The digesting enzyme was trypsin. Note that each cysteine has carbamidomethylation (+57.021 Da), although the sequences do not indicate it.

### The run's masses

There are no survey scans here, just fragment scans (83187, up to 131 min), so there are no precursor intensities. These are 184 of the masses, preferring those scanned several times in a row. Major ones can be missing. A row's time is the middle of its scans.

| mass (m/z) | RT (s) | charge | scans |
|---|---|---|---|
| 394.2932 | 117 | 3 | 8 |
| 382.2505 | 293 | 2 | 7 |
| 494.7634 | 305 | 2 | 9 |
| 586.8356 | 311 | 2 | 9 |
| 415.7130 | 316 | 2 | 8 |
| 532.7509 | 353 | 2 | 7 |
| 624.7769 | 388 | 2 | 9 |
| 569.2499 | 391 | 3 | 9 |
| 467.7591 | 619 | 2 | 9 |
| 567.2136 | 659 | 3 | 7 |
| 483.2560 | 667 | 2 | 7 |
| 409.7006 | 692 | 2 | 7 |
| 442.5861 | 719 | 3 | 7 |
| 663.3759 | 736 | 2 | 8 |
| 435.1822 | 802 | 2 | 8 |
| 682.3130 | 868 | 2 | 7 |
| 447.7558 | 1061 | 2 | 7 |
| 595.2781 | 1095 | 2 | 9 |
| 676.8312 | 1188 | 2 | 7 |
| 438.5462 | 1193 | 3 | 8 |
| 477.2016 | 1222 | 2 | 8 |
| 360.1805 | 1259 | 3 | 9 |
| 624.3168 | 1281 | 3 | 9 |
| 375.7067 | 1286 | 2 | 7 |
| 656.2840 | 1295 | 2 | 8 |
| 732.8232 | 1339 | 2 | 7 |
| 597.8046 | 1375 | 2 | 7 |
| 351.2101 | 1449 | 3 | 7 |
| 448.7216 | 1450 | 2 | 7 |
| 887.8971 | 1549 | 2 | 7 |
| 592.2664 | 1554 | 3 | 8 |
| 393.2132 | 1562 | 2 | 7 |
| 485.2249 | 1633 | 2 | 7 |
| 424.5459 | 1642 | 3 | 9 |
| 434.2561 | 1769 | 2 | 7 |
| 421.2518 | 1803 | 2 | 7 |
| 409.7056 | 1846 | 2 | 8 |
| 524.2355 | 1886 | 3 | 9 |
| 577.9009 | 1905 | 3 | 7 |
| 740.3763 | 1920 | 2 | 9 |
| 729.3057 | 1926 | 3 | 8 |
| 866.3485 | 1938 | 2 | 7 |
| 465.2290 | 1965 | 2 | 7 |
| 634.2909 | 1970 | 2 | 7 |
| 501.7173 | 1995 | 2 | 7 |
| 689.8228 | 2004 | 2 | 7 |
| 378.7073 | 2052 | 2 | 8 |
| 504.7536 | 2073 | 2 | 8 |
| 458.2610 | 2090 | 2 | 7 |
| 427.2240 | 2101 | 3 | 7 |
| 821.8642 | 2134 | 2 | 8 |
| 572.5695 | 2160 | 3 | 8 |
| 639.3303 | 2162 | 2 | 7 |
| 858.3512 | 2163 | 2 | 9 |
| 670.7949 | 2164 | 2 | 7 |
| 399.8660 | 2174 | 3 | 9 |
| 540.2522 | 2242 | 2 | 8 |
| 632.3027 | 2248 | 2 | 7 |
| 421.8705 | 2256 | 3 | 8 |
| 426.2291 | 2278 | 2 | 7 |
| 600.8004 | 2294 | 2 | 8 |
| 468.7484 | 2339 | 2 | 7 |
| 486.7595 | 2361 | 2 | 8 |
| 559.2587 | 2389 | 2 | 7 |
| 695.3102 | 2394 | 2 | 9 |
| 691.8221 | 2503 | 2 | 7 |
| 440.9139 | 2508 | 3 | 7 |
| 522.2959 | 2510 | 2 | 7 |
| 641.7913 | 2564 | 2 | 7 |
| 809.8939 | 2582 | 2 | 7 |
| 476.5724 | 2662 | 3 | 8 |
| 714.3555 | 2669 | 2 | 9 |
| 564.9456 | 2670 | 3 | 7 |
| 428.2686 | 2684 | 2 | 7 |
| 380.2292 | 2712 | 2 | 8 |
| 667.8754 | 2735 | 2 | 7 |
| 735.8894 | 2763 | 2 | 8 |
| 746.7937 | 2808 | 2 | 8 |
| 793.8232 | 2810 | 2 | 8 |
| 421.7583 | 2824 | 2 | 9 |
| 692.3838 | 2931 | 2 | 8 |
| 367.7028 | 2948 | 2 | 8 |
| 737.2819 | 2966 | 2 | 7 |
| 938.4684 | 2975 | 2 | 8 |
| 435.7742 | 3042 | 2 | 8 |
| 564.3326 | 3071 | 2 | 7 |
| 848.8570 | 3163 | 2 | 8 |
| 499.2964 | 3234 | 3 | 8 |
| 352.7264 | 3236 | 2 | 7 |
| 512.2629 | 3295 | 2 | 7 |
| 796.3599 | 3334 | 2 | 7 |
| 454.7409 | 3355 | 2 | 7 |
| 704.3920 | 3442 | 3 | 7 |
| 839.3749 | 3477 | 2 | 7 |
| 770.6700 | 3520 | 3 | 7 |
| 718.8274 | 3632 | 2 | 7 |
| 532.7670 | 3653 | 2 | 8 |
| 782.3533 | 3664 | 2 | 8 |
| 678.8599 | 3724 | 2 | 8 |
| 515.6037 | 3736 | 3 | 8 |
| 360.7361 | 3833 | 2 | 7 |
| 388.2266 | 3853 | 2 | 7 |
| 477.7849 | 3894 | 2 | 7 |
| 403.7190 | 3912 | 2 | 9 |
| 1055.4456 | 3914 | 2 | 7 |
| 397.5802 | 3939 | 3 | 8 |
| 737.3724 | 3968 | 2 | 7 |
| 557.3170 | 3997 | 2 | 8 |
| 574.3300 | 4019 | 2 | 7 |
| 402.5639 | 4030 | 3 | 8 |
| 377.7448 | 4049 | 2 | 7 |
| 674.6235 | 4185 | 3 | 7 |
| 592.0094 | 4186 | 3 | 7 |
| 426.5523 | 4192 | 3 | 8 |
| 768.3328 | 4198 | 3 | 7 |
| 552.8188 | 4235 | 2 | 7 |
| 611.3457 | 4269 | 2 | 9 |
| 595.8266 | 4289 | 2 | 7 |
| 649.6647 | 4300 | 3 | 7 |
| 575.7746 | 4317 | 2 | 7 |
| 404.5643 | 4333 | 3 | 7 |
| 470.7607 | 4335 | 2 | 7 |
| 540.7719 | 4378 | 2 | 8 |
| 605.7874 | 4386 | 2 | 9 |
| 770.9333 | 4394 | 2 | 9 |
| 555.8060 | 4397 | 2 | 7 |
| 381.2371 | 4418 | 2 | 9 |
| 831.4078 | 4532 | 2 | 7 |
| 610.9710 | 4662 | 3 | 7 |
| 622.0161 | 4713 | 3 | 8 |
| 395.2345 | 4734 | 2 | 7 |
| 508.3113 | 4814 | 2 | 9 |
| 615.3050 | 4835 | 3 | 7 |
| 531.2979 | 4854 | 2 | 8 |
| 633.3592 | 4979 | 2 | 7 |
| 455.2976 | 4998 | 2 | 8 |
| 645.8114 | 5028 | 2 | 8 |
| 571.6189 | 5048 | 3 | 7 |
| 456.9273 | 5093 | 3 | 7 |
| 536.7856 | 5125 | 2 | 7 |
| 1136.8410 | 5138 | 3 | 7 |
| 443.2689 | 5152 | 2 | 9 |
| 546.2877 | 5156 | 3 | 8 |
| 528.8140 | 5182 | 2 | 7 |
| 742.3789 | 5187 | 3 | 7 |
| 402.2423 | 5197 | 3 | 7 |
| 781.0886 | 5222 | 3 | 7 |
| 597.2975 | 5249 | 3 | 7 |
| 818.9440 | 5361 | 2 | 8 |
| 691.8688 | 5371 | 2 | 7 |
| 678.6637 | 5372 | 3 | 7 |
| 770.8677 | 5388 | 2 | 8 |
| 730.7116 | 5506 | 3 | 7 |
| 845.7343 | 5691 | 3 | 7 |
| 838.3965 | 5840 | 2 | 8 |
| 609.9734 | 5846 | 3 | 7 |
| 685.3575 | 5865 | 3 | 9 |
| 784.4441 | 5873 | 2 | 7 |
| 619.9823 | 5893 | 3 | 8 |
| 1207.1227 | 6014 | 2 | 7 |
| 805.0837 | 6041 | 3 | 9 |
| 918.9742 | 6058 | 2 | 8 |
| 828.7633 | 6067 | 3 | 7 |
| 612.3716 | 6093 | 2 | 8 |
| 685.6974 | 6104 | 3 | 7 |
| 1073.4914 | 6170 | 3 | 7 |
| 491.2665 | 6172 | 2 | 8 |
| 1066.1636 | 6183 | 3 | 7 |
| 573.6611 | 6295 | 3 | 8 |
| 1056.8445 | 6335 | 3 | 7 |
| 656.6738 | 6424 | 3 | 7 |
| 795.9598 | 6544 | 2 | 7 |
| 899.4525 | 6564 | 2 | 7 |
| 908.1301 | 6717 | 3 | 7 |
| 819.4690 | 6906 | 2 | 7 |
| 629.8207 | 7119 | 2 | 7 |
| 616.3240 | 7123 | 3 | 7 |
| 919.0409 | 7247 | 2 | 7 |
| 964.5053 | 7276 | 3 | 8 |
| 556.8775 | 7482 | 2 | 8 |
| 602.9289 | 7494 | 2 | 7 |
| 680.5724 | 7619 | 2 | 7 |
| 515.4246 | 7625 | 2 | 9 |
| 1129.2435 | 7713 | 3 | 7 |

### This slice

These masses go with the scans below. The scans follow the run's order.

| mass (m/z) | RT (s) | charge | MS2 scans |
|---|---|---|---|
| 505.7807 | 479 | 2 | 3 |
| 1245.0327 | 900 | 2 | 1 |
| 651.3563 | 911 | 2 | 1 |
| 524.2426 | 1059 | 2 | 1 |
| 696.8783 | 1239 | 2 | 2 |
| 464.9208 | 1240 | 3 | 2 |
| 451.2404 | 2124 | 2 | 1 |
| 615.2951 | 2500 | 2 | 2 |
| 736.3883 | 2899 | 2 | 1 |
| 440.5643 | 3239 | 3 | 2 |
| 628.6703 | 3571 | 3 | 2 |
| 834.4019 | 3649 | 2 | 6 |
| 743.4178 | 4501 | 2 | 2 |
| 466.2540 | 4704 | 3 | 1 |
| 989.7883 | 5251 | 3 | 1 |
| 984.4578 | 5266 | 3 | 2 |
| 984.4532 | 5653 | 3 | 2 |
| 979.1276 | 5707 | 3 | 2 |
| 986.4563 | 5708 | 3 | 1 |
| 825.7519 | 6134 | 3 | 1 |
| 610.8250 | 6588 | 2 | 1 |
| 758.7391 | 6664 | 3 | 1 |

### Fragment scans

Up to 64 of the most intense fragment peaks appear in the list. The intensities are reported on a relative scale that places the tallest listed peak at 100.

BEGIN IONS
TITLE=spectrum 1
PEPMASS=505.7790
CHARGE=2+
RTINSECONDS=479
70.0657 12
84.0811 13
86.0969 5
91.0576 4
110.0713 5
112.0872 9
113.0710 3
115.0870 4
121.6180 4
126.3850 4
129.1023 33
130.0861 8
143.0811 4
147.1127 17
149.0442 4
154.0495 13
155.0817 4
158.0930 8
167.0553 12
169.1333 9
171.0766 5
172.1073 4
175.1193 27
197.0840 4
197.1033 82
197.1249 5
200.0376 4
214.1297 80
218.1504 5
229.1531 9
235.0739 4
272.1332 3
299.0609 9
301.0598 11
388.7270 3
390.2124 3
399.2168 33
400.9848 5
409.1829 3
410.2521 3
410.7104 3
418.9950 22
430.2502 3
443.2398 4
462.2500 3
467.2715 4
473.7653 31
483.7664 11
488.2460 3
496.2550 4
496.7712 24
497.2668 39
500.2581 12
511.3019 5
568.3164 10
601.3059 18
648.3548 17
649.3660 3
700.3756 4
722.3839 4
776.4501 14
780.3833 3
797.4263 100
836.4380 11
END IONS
Peak labels: y1 at 175.1193, y4 at 443.2398, y5 at 500.2581, y6 at 601.3059, y7 at 700.3756, y8 at 797.4263, y8^2 at 399.2168, b2 at 214.1297, b4 at 410.2521, b5 at 511.3019, b6 at 568.3164, b9 at 836.4380, y1-NH3 at 158.0930, y2-NH3 at 272.1332, y8-H2O^2 at 390.2124, b2-NH3 at 197.1033, prec-H2O^2 at 496.7712, prec-NH3^2 at 497.2668, internal-GP at 155.0817, Imm-P at 70.0657, Imm-R-NH3 at 112.0872
Top hit: GRPVTGPGNR 99%

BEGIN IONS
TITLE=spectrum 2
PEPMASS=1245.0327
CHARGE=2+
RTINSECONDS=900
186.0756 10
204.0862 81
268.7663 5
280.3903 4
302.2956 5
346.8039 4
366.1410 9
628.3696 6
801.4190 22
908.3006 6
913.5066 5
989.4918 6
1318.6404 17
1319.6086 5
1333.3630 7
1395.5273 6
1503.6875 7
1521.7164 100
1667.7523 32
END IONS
Peak labels: none
Top hit: no confident match

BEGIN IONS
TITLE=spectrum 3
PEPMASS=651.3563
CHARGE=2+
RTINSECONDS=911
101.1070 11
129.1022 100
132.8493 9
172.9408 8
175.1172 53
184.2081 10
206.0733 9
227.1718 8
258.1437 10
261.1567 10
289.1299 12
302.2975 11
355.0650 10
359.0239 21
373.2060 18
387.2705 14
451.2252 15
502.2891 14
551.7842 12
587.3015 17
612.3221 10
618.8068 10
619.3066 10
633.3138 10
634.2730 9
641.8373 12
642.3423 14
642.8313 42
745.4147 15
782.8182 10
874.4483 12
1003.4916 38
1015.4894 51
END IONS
Peak labels: y1 at 175.1172, y3 at 387.2705, y4 at 502.2891, y6 at 745.4147, y6^2 at 373.2060, y7 at 874.4483, y8 at 1003.4916, y9^2 at 551.7842, y10^2 at 587.3015, a1 at 101.1070, prec-H2O^2 at 642.3423, prec-NH3^2 at 642.8313
Top hit: KAVEEKDDVIR 99%

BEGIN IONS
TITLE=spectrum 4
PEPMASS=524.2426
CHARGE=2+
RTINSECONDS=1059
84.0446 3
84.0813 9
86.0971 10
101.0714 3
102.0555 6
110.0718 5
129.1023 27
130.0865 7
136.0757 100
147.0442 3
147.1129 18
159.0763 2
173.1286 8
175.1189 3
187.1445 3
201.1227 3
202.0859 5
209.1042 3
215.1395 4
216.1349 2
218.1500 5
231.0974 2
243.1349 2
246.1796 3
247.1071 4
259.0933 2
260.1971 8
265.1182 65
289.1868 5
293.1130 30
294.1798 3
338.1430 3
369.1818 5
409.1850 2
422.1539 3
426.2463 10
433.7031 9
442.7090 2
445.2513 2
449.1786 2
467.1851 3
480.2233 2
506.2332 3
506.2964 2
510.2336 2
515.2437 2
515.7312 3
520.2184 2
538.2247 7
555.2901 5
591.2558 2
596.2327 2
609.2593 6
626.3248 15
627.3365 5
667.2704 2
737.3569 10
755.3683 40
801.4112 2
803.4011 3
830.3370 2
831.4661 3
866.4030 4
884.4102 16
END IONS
Peak labels: y1 at 147.1129, y2 at 218.1500, y3 at 289.1868, y4 at 426.2463, y5 at 555.2901, y6 at 626.3248, y7 at 755.3683, y8 at 884.4102, y8^2 at 442.7090, b2 at 293.1130, b3 at 422.1539, b7 at 830.3370, y1-H2O at 129.1023, y1-NH3 at 130.0865, y2-NH3 at 201.1227, y7-H2O at 737.3569, y7-H2O^2 at 369.1818, y8-H2O at 866.4030, y8-H2O^2 at 433.7031, a2 at 265.1182, prec-NH3^2 at 515.7312, internal-HA at 209.1042, internal-EE-CO at 231.0974, internal-EE at 259.0933, internal-AEH at 338.1430, internal-AEHA at 409.1850, internal-EAEH at 467.1851, Imm-E-H2O at 84.0446, Imm-K-NH3 at 84.0813, Imm-E at 102.0555, Imm-H at 110.0718, Imm-Y at 136.0757
Top hit: YEEAEHAAK 99%

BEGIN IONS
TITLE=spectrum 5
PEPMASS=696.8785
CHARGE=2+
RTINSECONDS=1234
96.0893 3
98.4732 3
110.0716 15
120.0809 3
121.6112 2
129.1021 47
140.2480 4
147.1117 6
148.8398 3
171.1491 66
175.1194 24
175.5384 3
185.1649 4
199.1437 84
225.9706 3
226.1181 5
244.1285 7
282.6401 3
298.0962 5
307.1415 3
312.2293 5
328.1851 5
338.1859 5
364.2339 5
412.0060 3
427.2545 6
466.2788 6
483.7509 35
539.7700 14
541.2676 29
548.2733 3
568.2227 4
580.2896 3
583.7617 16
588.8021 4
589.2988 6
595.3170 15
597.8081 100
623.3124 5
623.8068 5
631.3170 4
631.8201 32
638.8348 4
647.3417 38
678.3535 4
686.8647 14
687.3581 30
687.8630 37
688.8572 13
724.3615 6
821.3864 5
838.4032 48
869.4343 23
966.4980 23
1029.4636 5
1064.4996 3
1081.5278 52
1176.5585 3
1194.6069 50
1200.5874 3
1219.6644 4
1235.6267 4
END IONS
Peak labels: y1 at 175.1194, y2 at 338.1859, y3 at 466.2788, y4 at 595.3170, y5 at 724.3615, y6 at 838.4032, y7 at 966.4980, y7^2 at 483.7509, y8 at 1081.5278, y8^2 at 541.2676, y9 at 1194.6069, y9^2 at 597.8081, y10^2 at 647.3417, b2 at 199.1437, b3 at 312.2293, b4 at 427.2545, y6-NH3 at 821.3864, y8-NH3 at 1064.4996, y9-H2O^2 at 588.8021, y9-NH3^2 at 589.2988, y10-NH3^2 at 638.8348, a2 at 171.1491, prec-H2O^2 at 687.8630, internal-DK at 244.1285, internal-VID at 328.1851
Top hit: VVIDKNEEKYR 99%

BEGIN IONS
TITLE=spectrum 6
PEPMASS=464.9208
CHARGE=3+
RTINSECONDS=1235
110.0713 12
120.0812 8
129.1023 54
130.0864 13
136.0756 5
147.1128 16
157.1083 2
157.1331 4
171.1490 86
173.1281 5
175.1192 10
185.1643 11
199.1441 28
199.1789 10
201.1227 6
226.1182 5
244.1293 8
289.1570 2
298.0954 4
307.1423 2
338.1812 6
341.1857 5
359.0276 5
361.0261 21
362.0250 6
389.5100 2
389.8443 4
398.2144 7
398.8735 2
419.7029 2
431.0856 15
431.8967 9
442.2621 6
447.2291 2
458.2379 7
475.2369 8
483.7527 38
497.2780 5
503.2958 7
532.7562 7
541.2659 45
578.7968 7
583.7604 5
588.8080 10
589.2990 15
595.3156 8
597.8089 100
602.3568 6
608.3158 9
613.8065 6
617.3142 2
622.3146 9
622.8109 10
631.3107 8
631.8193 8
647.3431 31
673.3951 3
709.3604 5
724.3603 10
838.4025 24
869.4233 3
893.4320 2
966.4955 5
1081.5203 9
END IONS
The same neutral mass as scan 5, in a different charge state and at about the same time. Shared peaks include that scan's y5, y6, y7, y7^2, y8, y8^2, y9^2 and y10^2.
Peak labels: y1 at 175.1192, y2 at 338.1812, y4 at 595.3156, y5 at 724.3603, y6 at 838.4025, y6^2 at 419.7029, y7 at 966.4955, y7^2 at 483.7527, y8 at 1081.5203, y8^2 at 541.2659, y9^2 at 597.8089, y9^3 at 398.8735, y10^2 at 647.3431, y10^3 at 431.8967, b2 at 199.1441, y1-H2O at 157.1083, y4-H2O^2 at 289.1570, y7-NH3^2 at 475.2369, y8-NH3^2 at 532.7562, y9-H2O^2 at 588.8080, y9-NH3^2 at 589.2990, a2 at 171.1490, internal-DK at 244.1293, Imm-Y at 136.0756
Top hit: VVIDKNEEKYR 99%

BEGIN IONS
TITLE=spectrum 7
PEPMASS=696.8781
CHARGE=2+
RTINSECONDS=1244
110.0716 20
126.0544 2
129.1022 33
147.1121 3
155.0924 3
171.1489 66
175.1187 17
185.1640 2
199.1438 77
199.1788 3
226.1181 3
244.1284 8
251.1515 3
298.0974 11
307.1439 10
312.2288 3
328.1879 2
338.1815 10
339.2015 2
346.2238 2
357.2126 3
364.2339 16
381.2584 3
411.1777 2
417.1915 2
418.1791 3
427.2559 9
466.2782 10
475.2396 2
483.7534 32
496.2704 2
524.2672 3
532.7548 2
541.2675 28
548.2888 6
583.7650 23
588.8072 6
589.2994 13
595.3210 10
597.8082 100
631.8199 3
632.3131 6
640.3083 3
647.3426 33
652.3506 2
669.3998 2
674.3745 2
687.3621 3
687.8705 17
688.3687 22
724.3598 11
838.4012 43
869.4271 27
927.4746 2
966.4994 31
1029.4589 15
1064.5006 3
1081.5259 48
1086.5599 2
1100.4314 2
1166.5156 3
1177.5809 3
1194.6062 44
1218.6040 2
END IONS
Same precursor as scan 5 and at about the same time. The peaks in common include that scan's y6, y7, y7^2, y8, y8^2, y9, y9^2 and y10^2.
Peak labels: y1 at 175.1187, y2 at 338.1815, y3 at 466.2782, y4 at 595.3210, y5 at 724.3598, y6 at 838.4012, y7 at 966.4994, y7^2 at 483.7534, y8 at 1081.5259, y8^2 at 541.2675, y9 at 1194.6062, y9^2 at 597.8082, y10^2 at 647.3426, b2 at 199.1438, b3 at 312.2288, b4 at 427.2559, b6 at 669.3998, b8 at 927.4746, y7-NH3^2 at 475.2396, y8-NH3 at 1064.5006, y8-NH3^2 at 532.7548, y9-NH3 at 1177.5809, y9-H2O^2 at 588.8072, y9-NH3^2 at 589.2994, a2 at 171.1489, prec-H2O^2 at 687.8705, prec-NH3^2 at 688.3687, internal-DK at 244.1284, internal-VID at 328.1879, internal-IDK at 357.2126
Top hit: VVIDKNEEKYR 99%

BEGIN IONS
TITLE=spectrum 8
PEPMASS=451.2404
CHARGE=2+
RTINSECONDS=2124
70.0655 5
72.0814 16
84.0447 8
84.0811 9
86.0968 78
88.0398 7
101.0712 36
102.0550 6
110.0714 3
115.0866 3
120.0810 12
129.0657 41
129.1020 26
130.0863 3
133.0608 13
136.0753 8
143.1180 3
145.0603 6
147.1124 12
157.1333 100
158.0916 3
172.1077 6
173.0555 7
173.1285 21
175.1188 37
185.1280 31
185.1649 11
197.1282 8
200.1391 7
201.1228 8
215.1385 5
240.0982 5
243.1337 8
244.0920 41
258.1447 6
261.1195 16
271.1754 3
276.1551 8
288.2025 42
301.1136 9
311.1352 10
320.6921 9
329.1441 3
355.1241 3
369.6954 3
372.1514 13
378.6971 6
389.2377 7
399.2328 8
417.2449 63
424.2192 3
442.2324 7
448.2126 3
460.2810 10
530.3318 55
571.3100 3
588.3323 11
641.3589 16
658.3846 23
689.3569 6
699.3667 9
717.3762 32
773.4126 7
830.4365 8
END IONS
Peak labels: y1 at 175.1188, y2 at 288.2025, y3 at 417.2449, y4 at 530.3318, y5 at 658.3846, y6 at 773.4126, y7 at 830.4365, b2 at 129.0657, b3 at 244.0920, b4 at 372.1514, y1-NH3 at 158.0916, y2-NH3 at 271.1754, y3-H2O at 399.2328, y5-NH3 at 641.3589, y5-H2O^2 at 320.6921, y6-NH3^2 at 378.6971, b4-NH3 at 355.1241, a2 at 101.0712, prec-H2O^2 at 442.2324, internal-GD-CO at 145.0603, internal-GD at 173.0555, internal-IE-CO at 215.1385, internal-IE at 243.1337, internal-GDQ at 301.1136, Imm-E-H2O at 84.0447, Imm-L/I at 86.0968, Imm-D at 88.0398, Imm-E at 102.0550
Top hit: AGDQIEIR 99%

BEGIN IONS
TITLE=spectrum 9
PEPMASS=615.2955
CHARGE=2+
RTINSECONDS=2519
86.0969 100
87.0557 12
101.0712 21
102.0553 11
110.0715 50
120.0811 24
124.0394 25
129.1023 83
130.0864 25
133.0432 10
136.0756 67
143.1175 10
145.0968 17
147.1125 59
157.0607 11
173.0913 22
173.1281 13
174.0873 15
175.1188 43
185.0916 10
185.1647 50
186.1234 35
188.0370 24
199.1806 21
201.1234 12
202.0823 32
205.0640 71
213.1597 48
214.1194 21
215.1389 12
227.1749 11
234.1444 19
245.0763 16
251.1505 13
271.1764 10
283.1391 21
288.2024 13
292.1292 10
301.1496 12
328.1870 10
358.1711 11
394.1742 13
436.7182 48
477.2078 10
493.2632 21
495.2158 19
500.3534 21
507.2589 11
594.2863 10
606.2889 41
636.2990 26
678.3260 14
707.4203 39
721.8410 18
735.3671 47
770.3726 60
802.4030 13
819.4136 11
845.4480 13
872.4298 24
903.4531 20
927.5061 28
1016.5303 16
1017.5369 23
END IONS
Peak labels: y1 at 147.1125, y2 at 234.1444, y3 at 394.1742, y4 at 507.2589, y5 at 636.2990, y6 at 735.3671, y7 at 872.4298, y7^2 at 436.7182, y8^2 at 493.2632, b2 at 245.0763, b4 at 495.2158, b5 at 594.2863, y1-H2O at 129.1023, y1-NH3 at 130.0864, b4-H2O at 477.2078, a1 at 102.0553, prec-H2O^2 at 606.2889, Imm-L/I at 86.0969, Imm-H at 110.0715, Imm-C(cam) at 133.0432
Top hit: EDIHVEICSK 99%

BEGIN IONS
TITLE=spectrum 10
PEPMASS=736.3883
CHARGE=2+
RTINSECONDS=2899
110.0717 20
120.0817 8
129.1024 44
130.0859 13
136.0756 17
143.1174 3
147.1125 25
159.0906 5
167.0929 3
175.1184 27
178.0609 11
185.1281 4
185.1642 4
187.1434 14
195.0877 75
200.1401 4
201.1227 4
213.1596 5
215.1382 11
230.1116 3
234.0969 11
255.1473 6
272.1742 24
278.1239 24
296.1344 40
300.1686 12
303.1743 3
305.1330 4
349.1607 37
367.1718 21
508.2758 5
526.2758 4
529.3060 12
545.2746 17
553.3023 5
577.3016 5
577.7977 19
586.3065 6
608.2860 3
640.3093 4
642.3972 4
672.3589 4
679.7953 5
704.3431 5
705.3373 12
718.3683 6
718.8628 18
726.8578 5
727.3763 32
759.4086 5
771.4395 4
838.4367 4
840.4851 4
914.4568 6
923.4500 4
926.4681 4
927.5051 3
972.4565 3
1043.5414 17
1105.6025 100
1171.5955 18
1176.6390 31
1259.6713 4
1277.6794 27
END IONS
Peak labels: y1 at 175.1184, y2 at 303.1743, y7 at 838.4367, y10 at 1105.6025, y10^2 at 553.3023, y11 at 1176.6390, y12 at 1277.6794, b2 at 195.0877, b3 at 296.1344, b4 at 367.1718, y12-H2O at 1259.6713, b3-H2O at 278.1239, b4-H2O at 349.1607, a2 at 167.0929, prec-H2O^2 at 727.3763, internal-LA at 185.1281, internal-TL-CO at 187.1434, internal-TL at 215.1382, Imm-H at 110.0717, Imm-Y at 136.0756
Top hit: GHTAPGLYSTLAQR 90%

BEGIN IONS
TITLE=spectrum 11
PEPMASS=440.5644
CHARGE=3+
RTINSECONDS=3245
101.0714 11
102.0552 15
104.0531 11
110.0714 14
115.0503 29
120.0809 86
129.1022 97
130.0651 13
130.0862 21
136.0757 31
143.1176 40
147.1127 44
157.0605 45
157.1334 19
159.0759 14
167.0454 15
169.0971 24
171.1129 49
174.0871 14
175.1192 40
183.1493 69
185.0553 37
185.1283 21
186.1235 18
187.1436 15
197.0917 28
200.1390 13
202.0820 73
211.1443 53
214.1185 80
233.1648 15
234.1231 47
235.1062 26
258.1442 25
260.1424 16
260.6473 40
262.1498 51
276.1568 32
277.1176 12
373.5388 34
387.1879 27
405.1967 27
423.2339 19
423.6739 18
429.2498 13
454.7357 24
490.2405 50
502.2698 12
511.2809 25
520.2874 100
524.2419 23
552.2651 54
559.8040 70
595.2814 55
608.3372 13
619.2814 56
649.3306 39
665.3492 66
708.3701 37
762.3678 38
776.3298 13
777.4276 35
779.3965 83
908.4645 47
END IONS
Peak labels: y1 at 175.1192, y3 at 423.2339, y4 at 520.2874, y4^2 at 260.6473, y5 at 649.3306, y6 at 777.4276, y7 at 908.4645, y7^2 at 454.7357, y8^2 at 511.2809, y9^2 at 559.8040, y9^3 at 373.5388, b2 at 202.0820, b2-NH3 at 185.0553, a2 at 174.0871, internal-LMKE at 502.2698, Imm-E at 102.0552, Imm-M at 104.0531, Imm-F at 120.0809
Top hit: SNPLMKEPFTR 99%

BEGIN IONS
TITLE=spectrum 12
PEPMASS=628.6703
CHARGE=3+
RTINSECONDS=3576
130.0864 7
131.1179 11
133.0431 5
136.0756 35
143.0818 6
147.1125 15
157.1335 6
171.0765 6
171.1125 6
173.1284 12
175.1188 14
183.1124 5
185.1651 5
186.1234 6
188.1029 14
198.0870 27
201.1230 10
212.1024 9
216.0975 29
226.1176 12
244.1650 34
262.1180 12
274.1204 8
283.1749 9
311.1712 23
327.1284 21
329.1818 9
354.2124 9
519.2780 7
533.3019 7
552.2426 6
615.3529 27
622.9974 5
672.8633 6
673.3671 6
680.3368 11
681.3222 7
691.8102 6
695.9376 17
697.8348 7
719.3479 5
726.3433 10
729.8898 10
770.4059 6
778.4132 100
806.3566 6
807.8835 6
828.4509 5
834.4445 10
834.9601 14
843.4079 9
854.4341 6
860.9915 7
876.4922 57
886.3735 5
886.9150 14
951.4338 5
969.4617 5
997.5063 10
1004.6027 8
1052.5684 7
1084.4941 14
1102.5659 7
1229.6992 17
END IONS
Peak labels: y1 at 175.1188, y5 at 533.3019, y8 at 876.4922, y11 at 1229.6992, y11^2 at 615.3529, y12^2 at 672.8633, y13^2 at 729.8898, y14^2 at 778.4132, y14^3 at 519.2780, y15^2 at 834.9601, b2 at 216.0975, b3 at 329.1818, b2-H2O at 198.0870, b3-H2O at 311.1712, a2 at 188.1029, prec-NH3^3 at 622.9974, internal-GI at 171.1125, internal-VT-CO at 173.1284, internal-VT-H2O at 183.1124, internal-VT at 201.1230, internal-PN at 212.1024, internal-PQ at 226.1176, internal-PND at 327.1284, internal-PQK at 354.2124, internal-PNDPQ at 552.2426, internal-PNDPQK at 680.3368, y12^2+i at 673.3671
Top hit: NTIPNDPQKPFVTSGIR 99%

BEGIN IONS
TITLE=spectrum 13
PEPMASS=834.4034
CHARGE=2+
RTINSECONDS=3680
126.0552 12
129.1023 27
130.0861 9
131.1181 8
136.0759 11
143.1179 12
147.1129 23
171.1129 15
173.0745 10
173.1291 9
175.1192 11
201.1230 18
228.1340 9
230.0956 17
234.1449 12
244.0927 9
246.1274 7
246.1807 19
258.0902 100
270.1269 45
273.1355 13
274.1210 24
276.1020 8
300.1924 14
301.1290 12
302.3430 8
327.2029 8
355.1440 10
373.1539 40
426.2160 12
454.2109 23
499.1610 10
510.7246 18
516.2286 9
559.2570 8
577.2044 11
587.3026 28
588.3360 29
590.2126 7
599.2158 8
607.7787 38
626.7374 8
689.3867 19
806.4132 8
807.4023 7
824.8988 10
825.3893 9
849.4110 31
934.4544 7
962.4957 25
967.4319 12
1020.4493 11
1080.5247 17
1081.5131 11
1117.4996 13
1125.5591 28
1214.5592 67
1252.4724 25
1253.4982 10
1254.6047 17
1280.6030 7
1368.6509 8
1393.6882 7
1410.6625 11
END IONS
Peak labels: y1 at 147.1129, y2 at 246.1807, y5 at 587.3026, y11 at 1280.6030, y12 at 1393.6882, b2 at 274.1210, b8 at 967.4319, b9 at 1080.5247, y1-H2O at 129.1023, y1-NH3 at 130.0861, a2 at 246.1274, prec-H2O^2 at 824.8988, prec-NH3^2 at 825.3893
Top hit: LCIEANEHLPEDVK with an M+1 precursor 60%

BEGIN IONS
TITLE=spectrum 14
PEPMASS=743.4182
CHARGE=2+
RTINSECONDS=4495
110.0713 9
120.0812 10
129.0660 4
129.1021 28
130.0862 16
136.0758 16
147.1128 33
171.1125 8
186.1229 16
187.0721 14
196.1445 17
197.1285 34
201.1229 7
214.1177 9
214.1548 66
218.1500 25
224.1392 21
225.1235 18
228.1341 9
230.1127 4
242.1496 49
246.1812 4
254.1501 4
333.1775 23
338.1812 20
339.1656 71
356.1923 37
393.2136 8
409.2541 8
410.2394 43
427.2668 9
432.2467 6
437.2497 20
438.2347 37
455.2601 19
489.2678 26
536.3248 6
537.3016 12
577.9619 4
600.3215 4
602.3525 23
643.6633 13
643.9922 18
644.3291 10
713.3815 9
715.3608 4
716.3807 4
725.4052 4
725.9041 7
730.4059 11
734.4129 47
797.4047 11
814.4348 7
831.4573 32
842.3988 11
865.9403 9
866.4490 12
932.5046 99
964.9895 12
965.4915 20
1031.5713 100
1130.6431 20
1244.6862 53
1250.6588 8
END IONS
Peak labels: y1 at 147.1128, y2 at 218.1500, y3 at 333.1775, y4 at 432.2467, y5 at 489.2678, y6 at 602.3525, y7 at 730.4059, y8 at 831.4573, y9 at 932.5046, y10 at 1031.5713, y11 at 1130.6431, y12 at 1244.6862, b2 at 242.1496, b3 at 356.1923, b4 at 455.2601, y1-H2O at 129.1021, y1-NH3 at 130.0862, y2-NH3 at 201.1229, y7-NH3 at 713.3815, y8-NH3 at 814.4348, b2-H2O at 224.1392, b2-NH3 at 225.1235, b3-H2O at 338.1812, b3-NH3 at 339.1656, b4-H2O at 437.2497, b4-NH3 at 438.2347, b5-H2O at 536.3248, b5-NH3 at 537.3016, a2 at 214.1548, a4 at 427.2668, prec-H2O^2 at 734.4129, internal-LG at 171.1125, internal-NV-CO at 186.1229, internal-DA at 187.0721, internal-NV at 214.1177, internal-LN at 228.1341, internal-TQ at 230.1127
Top hit: QLNVVTTQLGVDAK 99%

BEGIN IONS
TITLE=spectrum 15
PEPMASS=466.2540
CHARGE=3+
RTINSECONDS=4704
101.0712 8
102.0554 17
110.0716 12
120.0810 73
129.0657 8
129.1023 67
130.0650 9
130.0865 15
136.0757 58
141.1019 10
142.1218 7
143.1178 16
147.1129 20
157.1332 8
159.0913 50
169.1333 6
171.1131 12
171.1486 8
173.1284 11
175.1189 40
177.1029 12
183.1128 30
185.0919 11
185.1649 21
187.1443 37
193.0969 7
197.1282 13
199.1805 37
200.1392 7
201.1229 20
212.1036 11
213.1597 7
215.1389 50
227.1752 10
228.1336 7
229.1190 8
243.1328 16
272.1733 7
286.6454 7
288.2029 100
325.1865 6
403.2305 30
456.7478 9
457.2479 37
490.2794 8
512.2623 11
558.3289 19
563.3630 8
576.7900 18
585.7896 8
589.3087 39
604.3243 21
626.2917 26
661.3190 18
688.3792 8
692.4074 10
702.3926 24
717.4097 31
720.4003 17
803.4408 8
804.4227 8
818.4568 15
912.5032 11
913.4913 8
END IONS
Peak labels: y1 at 175.1189, y4 at 563.3630, y5 at 692.4074, y7 at 912.5032, y7^2 at 456.7478, y9^2 at 585.7896, b2 at 227.1752, y3-NH3^2 at 200.1392, y8-H2O^2 at 512.2623, y9-H2O^2 at 576.7900, a2 at 199.1805, Imm-E at 102.0554, Imm-F at 120.0810, Imm-Y at 136.0757
Top hit: LLEEGYEFLKR 98%

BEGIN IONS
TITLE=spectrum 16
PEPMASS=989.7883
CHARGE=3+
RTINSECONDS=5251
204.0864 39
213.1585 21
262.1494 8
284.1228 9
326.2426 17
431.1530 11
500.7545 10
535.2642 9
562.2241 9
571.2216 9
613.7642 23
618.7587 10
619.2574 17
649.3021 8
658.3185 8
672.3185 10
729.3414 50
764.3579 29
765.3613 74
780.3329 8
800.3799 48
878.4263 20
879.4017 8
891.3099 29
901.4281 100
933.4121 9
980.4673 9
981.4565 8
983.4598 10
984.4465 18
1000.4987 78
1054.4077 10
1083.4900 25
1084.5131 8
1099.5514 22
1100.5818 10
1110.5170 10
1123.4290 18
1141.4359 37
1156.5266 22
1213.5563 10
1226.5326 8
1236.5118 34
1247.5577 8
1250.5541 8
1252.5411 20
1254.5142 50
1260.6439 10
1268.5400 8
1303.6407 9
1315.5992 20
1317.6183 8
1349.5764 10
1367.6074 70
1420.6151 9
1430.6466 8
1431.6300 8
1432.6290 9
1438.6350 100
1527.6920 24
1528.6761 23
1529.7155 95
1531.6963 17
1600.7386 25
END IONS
Peak labels: y2 at 262.1494, y4 at 535.2642, y5 at 672.3185, y6 at 729.3414, y7 at 800.3799, y8 at 901.4281, y9 at 1000.4987, y9^2 at 500.7545, y10 at 1099.5514, y11 at 1317.6183, y13 at 1529.7155, y13^2 at 765.3613, y14 at 1600.7386, y22^2 at 1213.5563, b7 at 780.3329, b10 at 1054.4077, b11 at 1141.4359, b11^2 at 571.2216, b12 at 1254.5142, b13 at 1367.6074, b14 at 1438.6350, b18^2 at 984.4465, y9-NH3 at 983.4598, y26-H2O^2 at 1431.6300, b11-H2O at 1123.4290, b11-H2O^2 at 562.2241, b12-H2O at 1236.5118, b12-H2O^2 at 618.7587, b13-H2O at 1349.5764, b14-H2O at 1420.6151, internal-APD at 284.1228, internal-PDW[+31.9898] at 431.1530
Top hit: SGSFYHTCGGSLIAPDW[+31.9898]VVTAGHCISR 90%

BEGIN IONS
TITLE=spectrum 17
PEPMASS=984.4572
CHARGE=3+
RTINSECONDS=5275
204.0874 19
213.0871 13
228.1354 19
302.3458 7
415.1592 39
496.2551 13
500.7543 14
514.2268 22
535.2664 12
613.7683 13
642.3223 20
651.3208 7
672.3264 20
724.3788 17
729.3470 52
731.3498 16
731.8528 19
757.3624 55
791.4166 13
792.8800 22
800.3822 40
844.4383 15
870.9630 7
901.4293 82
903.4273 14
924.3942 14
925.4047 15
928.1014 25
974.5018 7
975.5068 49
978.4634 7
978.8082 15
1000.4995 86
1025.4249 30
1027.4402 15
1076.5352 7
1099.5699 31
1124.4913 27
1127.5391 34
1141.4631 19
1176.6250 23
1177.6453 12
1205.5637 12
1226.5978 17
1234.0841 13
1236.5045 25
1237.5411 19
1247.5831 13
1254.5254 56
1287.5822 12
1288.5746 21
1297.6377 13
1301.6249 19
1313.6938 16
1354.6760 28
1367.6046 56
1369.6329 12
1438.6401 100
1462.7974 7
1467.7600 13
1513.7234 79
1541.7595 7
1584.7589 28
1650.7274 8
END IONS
Peak labels: y4 at 535.2664, y5 at 672.3264, y6 at 729.3470, y7 at 800.3822, y8 at 901.4293, y9 at 1000.4995, y9^2 at 500.7543, y10 at 1099.5699, y11^2 at 651.3208, y13 at 1513.7234, y13^2 at 757.3624, y14 at 1584.7589, y14^2 at 792.8800, y22^2 at 1205.5637, b12 at 1254.5254, b13 at 1367.6046, b14 at 1438.6401, b16 at 1650.7274, y11-H2O^2 at 642.3223, b12-H2O at 1236.5045, prec-H2O^3 at 978.4634, internal-PD at 213.0871, internal-PDW[+15.9949] at 415.1592, internal-PDW[+15.9949]V at 514.2268
Top hit: SGSFYHTCGGSLIAPDW[+15.9949]VVTAGHCISR 40%

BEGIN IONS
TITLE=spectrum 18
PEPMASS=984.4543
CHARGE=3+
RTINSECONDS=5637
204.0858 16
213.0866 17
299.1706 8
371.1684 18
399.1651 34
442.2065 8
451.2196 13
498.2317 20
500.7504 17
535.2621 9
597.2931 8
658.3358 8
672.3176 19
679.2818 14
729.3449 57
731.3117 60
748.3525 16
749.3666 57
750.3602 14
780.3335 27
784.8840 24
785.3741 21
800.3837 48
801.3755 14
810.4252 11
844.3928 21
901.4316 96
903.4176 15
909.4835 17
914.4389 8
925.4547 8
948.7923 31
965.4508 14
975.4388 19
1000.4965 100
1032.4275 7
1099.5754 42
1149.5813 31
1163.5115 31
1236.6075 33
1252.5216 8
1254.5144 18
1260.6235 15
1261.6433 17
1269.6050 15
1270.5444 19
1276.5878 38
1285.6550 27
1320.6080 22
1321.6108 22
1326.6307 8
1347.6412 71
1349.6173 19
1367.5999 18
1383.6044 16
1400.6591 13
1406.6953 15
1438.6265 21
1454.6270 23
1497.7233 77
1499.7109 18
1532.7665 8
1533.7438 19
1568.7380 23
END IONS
Peak labels: none
Top hit: not identified

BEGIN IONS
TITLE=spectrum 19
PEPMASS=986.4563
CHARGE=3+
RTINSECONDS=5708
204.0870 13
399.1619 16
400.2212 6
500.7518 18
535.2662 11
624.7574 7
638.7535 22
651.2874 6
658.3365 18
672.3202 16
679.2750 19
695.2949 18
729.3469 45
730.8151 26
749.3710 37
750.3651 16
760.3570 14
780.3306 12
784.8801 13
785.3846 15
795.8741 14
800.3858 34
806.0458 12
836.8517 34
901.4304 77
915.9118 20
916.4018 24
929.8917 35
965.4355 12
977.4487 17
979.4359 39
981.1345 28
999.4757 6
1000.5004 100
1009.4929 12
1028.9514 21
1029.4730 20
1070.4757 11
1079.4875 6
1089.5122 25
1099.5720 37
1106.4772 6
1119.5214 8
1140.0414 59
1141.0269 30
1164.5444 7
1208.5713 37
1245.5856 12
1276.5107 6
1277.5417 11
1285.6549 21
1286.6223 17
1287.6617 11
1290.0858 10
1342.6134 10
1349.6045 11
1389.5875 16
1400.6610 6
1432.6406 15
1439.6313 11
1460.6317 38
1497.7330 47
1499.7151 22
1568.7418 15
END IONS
Peak labels: none
Top hit: no peptide assigned

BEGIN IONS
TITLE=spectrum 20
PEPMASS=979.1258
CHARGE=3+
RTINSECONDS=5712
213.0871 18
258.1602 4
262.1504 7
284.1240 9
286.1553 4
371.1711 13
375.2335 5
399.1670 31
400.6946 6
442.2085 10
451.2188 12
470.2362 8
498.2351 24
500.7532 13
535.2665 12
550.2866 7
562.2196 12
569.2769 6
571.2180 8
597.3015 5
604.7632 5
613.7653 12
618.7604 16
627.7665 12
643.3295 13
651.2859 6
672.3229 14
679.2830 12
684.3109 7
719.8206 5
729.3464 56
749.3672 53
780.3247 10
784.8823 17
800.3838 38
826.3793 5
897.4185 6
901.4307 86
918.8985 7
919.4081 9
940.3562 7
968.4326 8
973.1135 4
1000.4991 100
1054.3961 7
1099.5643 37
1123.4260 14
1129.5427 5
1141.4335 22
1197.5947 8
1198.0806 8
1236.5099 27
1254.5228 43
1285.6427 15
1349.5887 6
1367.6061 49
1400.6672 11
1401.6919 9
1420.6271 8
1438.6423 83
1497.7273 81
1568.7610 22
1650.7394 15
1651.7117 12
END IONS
Relative to scan 16, this peptide measures about 31.99 Da lighter. The peaks in common include that scan's y4, y5, y6, y7, y8, y9, y9^2 and y10. Shifted by that mass, divided by the ion's charge: scan 16's b18^2 to 968.4326, y11 to 1285.6427, y13 to 1497.7273, y13^2 to 749.3672, y14 to 1568.7610.
Peak labels: y2 at 262.1504, y3 at 375.2335, y4 at 535.2665, y5 at 672.3229, y6 at 729.3464, y7 at 800.3838, y7^2 at 400.6946, y8 at 901.4307, y8^2 at 451.2188, y9 at 1000.4991, y9^2 at 500.7532, y10 at 1099.5643, y10^2 at 550.2866, y11 at 1285.6427, y11^2 at 643.3295, y12 at 1400.6672, y13 at 1497.7273, y13^2 at 749.3672, y14 at 1568.7610, y14^2 at 784.8823, b6 at 679.2830, b7 at 780.3247, b8 at 940.3562, b10 at 1054.3961, b11 at 1141.4335, b11^2 at 571.2180, b12 at 1254.5228, b12^2 at 627.7665, b13 at 1367.6061, b13^2 at 684.3109, b14 at 1438.6423, b14^2 at 719.8206, b16 at 1650.7394, b17^2 at 918.8985, b18^2 at 968.4326, y8-H2O^2 at 442.2085, b11-H2O at 1123.4260, b11-H2O^2 at 562.2196, b12-H2O at 1236.5099, b12-H2O^2 at 618.7604, b13-H2O at 1349.5887, b14-H2O at 1420.6271, a6 at 651.2859, prec-H2O^3 at 973.1135, internal-PD at 213.0871, internal-WV-CO at 258.1602, internal-APD at 284.1240, internal-WV at 286.1553, internal-PDW at 399.1670, internal-PDWV at 498.2351, internal-PDWVV at 597.3015, b17^2+i at 919.4081
Top hit: SGSFYHTCGGSLIAPDWVVTAGHCISR 99%

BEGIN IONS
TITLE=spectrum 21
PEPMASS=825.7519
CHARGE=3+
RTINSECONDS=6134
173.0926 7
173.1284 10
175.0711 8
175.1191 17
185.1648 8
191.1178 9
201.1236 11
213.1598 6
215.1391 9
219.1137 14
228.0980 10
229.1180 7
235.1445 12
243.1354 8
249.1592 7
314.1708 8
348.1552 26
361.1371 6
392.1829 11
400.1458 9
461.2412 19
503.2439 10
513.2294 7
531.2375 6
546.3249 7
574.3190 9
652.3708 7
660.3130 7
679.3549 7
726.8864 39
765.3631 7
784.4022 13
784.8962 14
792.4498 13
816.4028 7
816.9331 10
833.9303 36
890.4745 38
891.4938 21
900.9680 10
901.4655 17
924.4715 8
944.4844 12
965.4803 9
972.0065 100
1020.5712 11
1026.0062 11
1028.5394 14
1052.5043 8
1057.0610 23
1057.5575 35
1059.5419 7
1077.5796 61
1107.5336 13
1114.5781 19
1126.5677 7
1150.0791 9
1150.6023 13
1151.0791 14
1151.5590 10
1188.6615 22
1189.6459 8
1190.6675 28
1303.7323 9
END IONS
Peak labels: y1 at 175.1191, y12^2 at 726.8864, y13^2 at 784.4022, y14^2 at 833.9303, y15^2 at 890.4745, y16^2 at 972.0065, y17^2 at 1028.5394, y18^2 at 1057.0610, y19^2 at 1114.5781, b2 at 175.0711, b4 at 361.1371, b6 at 531.2375, b21^2 at 1150.0791, y7-NH3 at 944.4844, b3-H2O at 228.0980, b5-H2O at 400.1458, b6-H2O at 513.2294, a6 at 503.2439, y18^2+i at 1057.5575
Top hit: SSADGIYIVDSYGALYPEQIRR with an M+2 precursor 90%

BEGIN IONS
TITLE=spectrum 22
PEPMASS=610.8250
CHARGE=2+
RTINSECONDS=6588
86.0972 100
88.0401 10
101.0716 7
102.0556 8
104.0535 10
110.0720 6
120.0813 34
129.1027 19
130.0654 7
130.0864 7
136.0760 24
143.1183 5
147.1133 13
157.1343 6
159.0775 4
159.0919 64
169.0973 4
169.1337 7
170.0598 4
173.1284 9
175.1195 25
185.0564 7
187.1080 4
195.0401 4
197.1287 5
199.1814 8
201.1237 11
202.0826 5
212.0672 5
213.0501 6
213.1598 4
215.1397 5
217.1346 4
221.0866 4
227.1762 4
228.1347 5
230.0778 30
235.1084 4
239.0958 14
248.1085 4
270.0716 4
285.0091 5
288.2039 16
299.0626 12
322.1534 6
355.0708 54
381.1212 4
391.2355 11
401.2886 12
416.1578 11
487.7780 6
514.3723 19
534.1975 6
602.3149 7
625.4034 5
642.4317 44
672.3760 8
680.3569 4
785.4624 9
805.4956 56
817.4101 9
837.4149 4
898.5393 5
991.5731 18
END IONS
Peak labels: y1 at 175.1195, y2 at 288.2039, y3 at 401.2886, y4 at 514.3723, y5 at 642.4317, y6 at 805.4956, y7 at 991.5731, b2 at 230.0778, b3 at 416.1578, y5-NH3 at 625.4034, y7-NH3^2 at 487.7780, b2-H2O at 212.0672, b2-NH3 at 213.0501, a1 at 88.0401, a2 at 202.0826, prec-NH3^2 at 602.3149, internal-LI-CO at 199.1814, internal-LI at 227.1762, Imm-L/I at 86.0972, Imm-Q at 101.0716, Imm-Y at 136.0760, Imm-W at 159.0919
Top hit: DNWYQLILR 99%

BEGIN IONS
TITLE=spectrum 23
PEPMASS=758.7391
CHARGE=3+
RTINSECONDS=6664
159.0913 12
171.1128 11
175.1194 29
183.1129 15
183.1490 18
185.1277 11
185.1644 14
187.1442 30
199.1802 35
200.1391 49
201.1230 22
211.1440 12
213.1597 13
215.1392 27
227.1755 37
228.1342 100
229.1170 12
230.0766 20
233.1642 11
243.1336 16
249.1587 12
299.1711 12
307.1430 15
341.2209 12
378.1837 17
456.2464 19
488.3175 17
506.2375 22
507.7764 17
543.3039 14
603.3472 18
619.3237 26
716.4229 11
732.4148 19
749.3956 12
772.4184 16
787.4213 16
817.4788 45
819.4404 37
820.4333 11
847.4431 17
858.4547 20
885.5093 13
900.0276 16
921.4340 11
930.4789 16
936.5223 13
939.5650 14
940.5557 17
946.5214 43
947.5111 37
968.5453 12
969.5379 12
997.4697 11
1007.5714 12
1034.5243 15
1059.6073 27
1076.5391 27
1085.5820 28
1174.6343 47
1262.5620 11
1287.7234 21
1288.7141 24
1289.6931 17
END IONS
Peak labels: y2 at 307.1430, y3 at 378.1837, y4 at 506.2375, y5 at 619.3237, y6 at 732.4148, y7 at 819.4404, y9 at 1076.5391, b2 at 228.1342, b7 at 772.4184, b8 at 885.5093, b9^2 at 507.7764, b10 at 1085.5820, y8-NH3 at 930.4789, a2 at 200.1391
Top hit: NISKDTLLEAIEQSLIQACK 99%

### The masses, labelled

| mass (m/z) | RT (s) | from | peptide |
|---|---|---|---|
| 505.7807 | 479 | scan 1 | GRPVTGPGNR |
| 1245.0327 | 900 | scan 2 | unknown |
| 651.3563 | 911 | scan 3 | KAVEEKDDVIR |
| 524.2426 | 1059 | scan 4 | YEEAEHAAK |
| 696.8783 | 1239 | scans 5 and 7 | VVIDKNEEKYR |
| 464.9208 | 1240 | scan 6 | VVIDKNEEKYR |
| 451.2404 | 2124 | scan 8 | AGDQIEIR |
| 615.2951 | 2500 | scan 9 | EDIHVEICSK |
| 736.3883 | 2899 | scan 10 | GHTAPGLYSTLAQR |
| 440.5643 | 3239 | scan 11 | SNPLMKEPFTR |
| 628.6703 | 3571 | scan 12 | NTIPNDPQKPFVTSGIR |
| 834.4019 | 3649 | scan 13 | LCIEANEHLPEDVK with an M+1 precursor (uncertain) |
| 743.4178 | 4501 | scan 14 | QLNVVTTQLGVDAK |
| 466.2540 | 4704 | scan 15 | LLEEGYEFLKR |
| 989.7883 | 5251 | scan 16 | SGSFYHTCGGSLIAPDW[+31.9898]VVTAGHCISR |
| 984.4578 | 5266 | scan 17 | SGSFYHTCGGSLIAPDW[+15.9949]VVTAGHCISR (only a guess) |
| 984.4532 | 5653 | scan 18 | unknown |
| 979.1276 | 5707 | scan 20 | SGSFYHTCGGSLIAPDWVVTAGHCISR |
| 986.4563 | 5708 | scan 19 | unknown |
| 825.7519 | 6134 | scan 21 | SSADGIYIVDSYGALYPEQIRR with an M+2 precursor |
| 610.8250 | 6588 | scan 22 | DNWYQLILR |
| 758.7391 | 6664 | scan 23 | NISKDTLLEAIEQSLIQACK |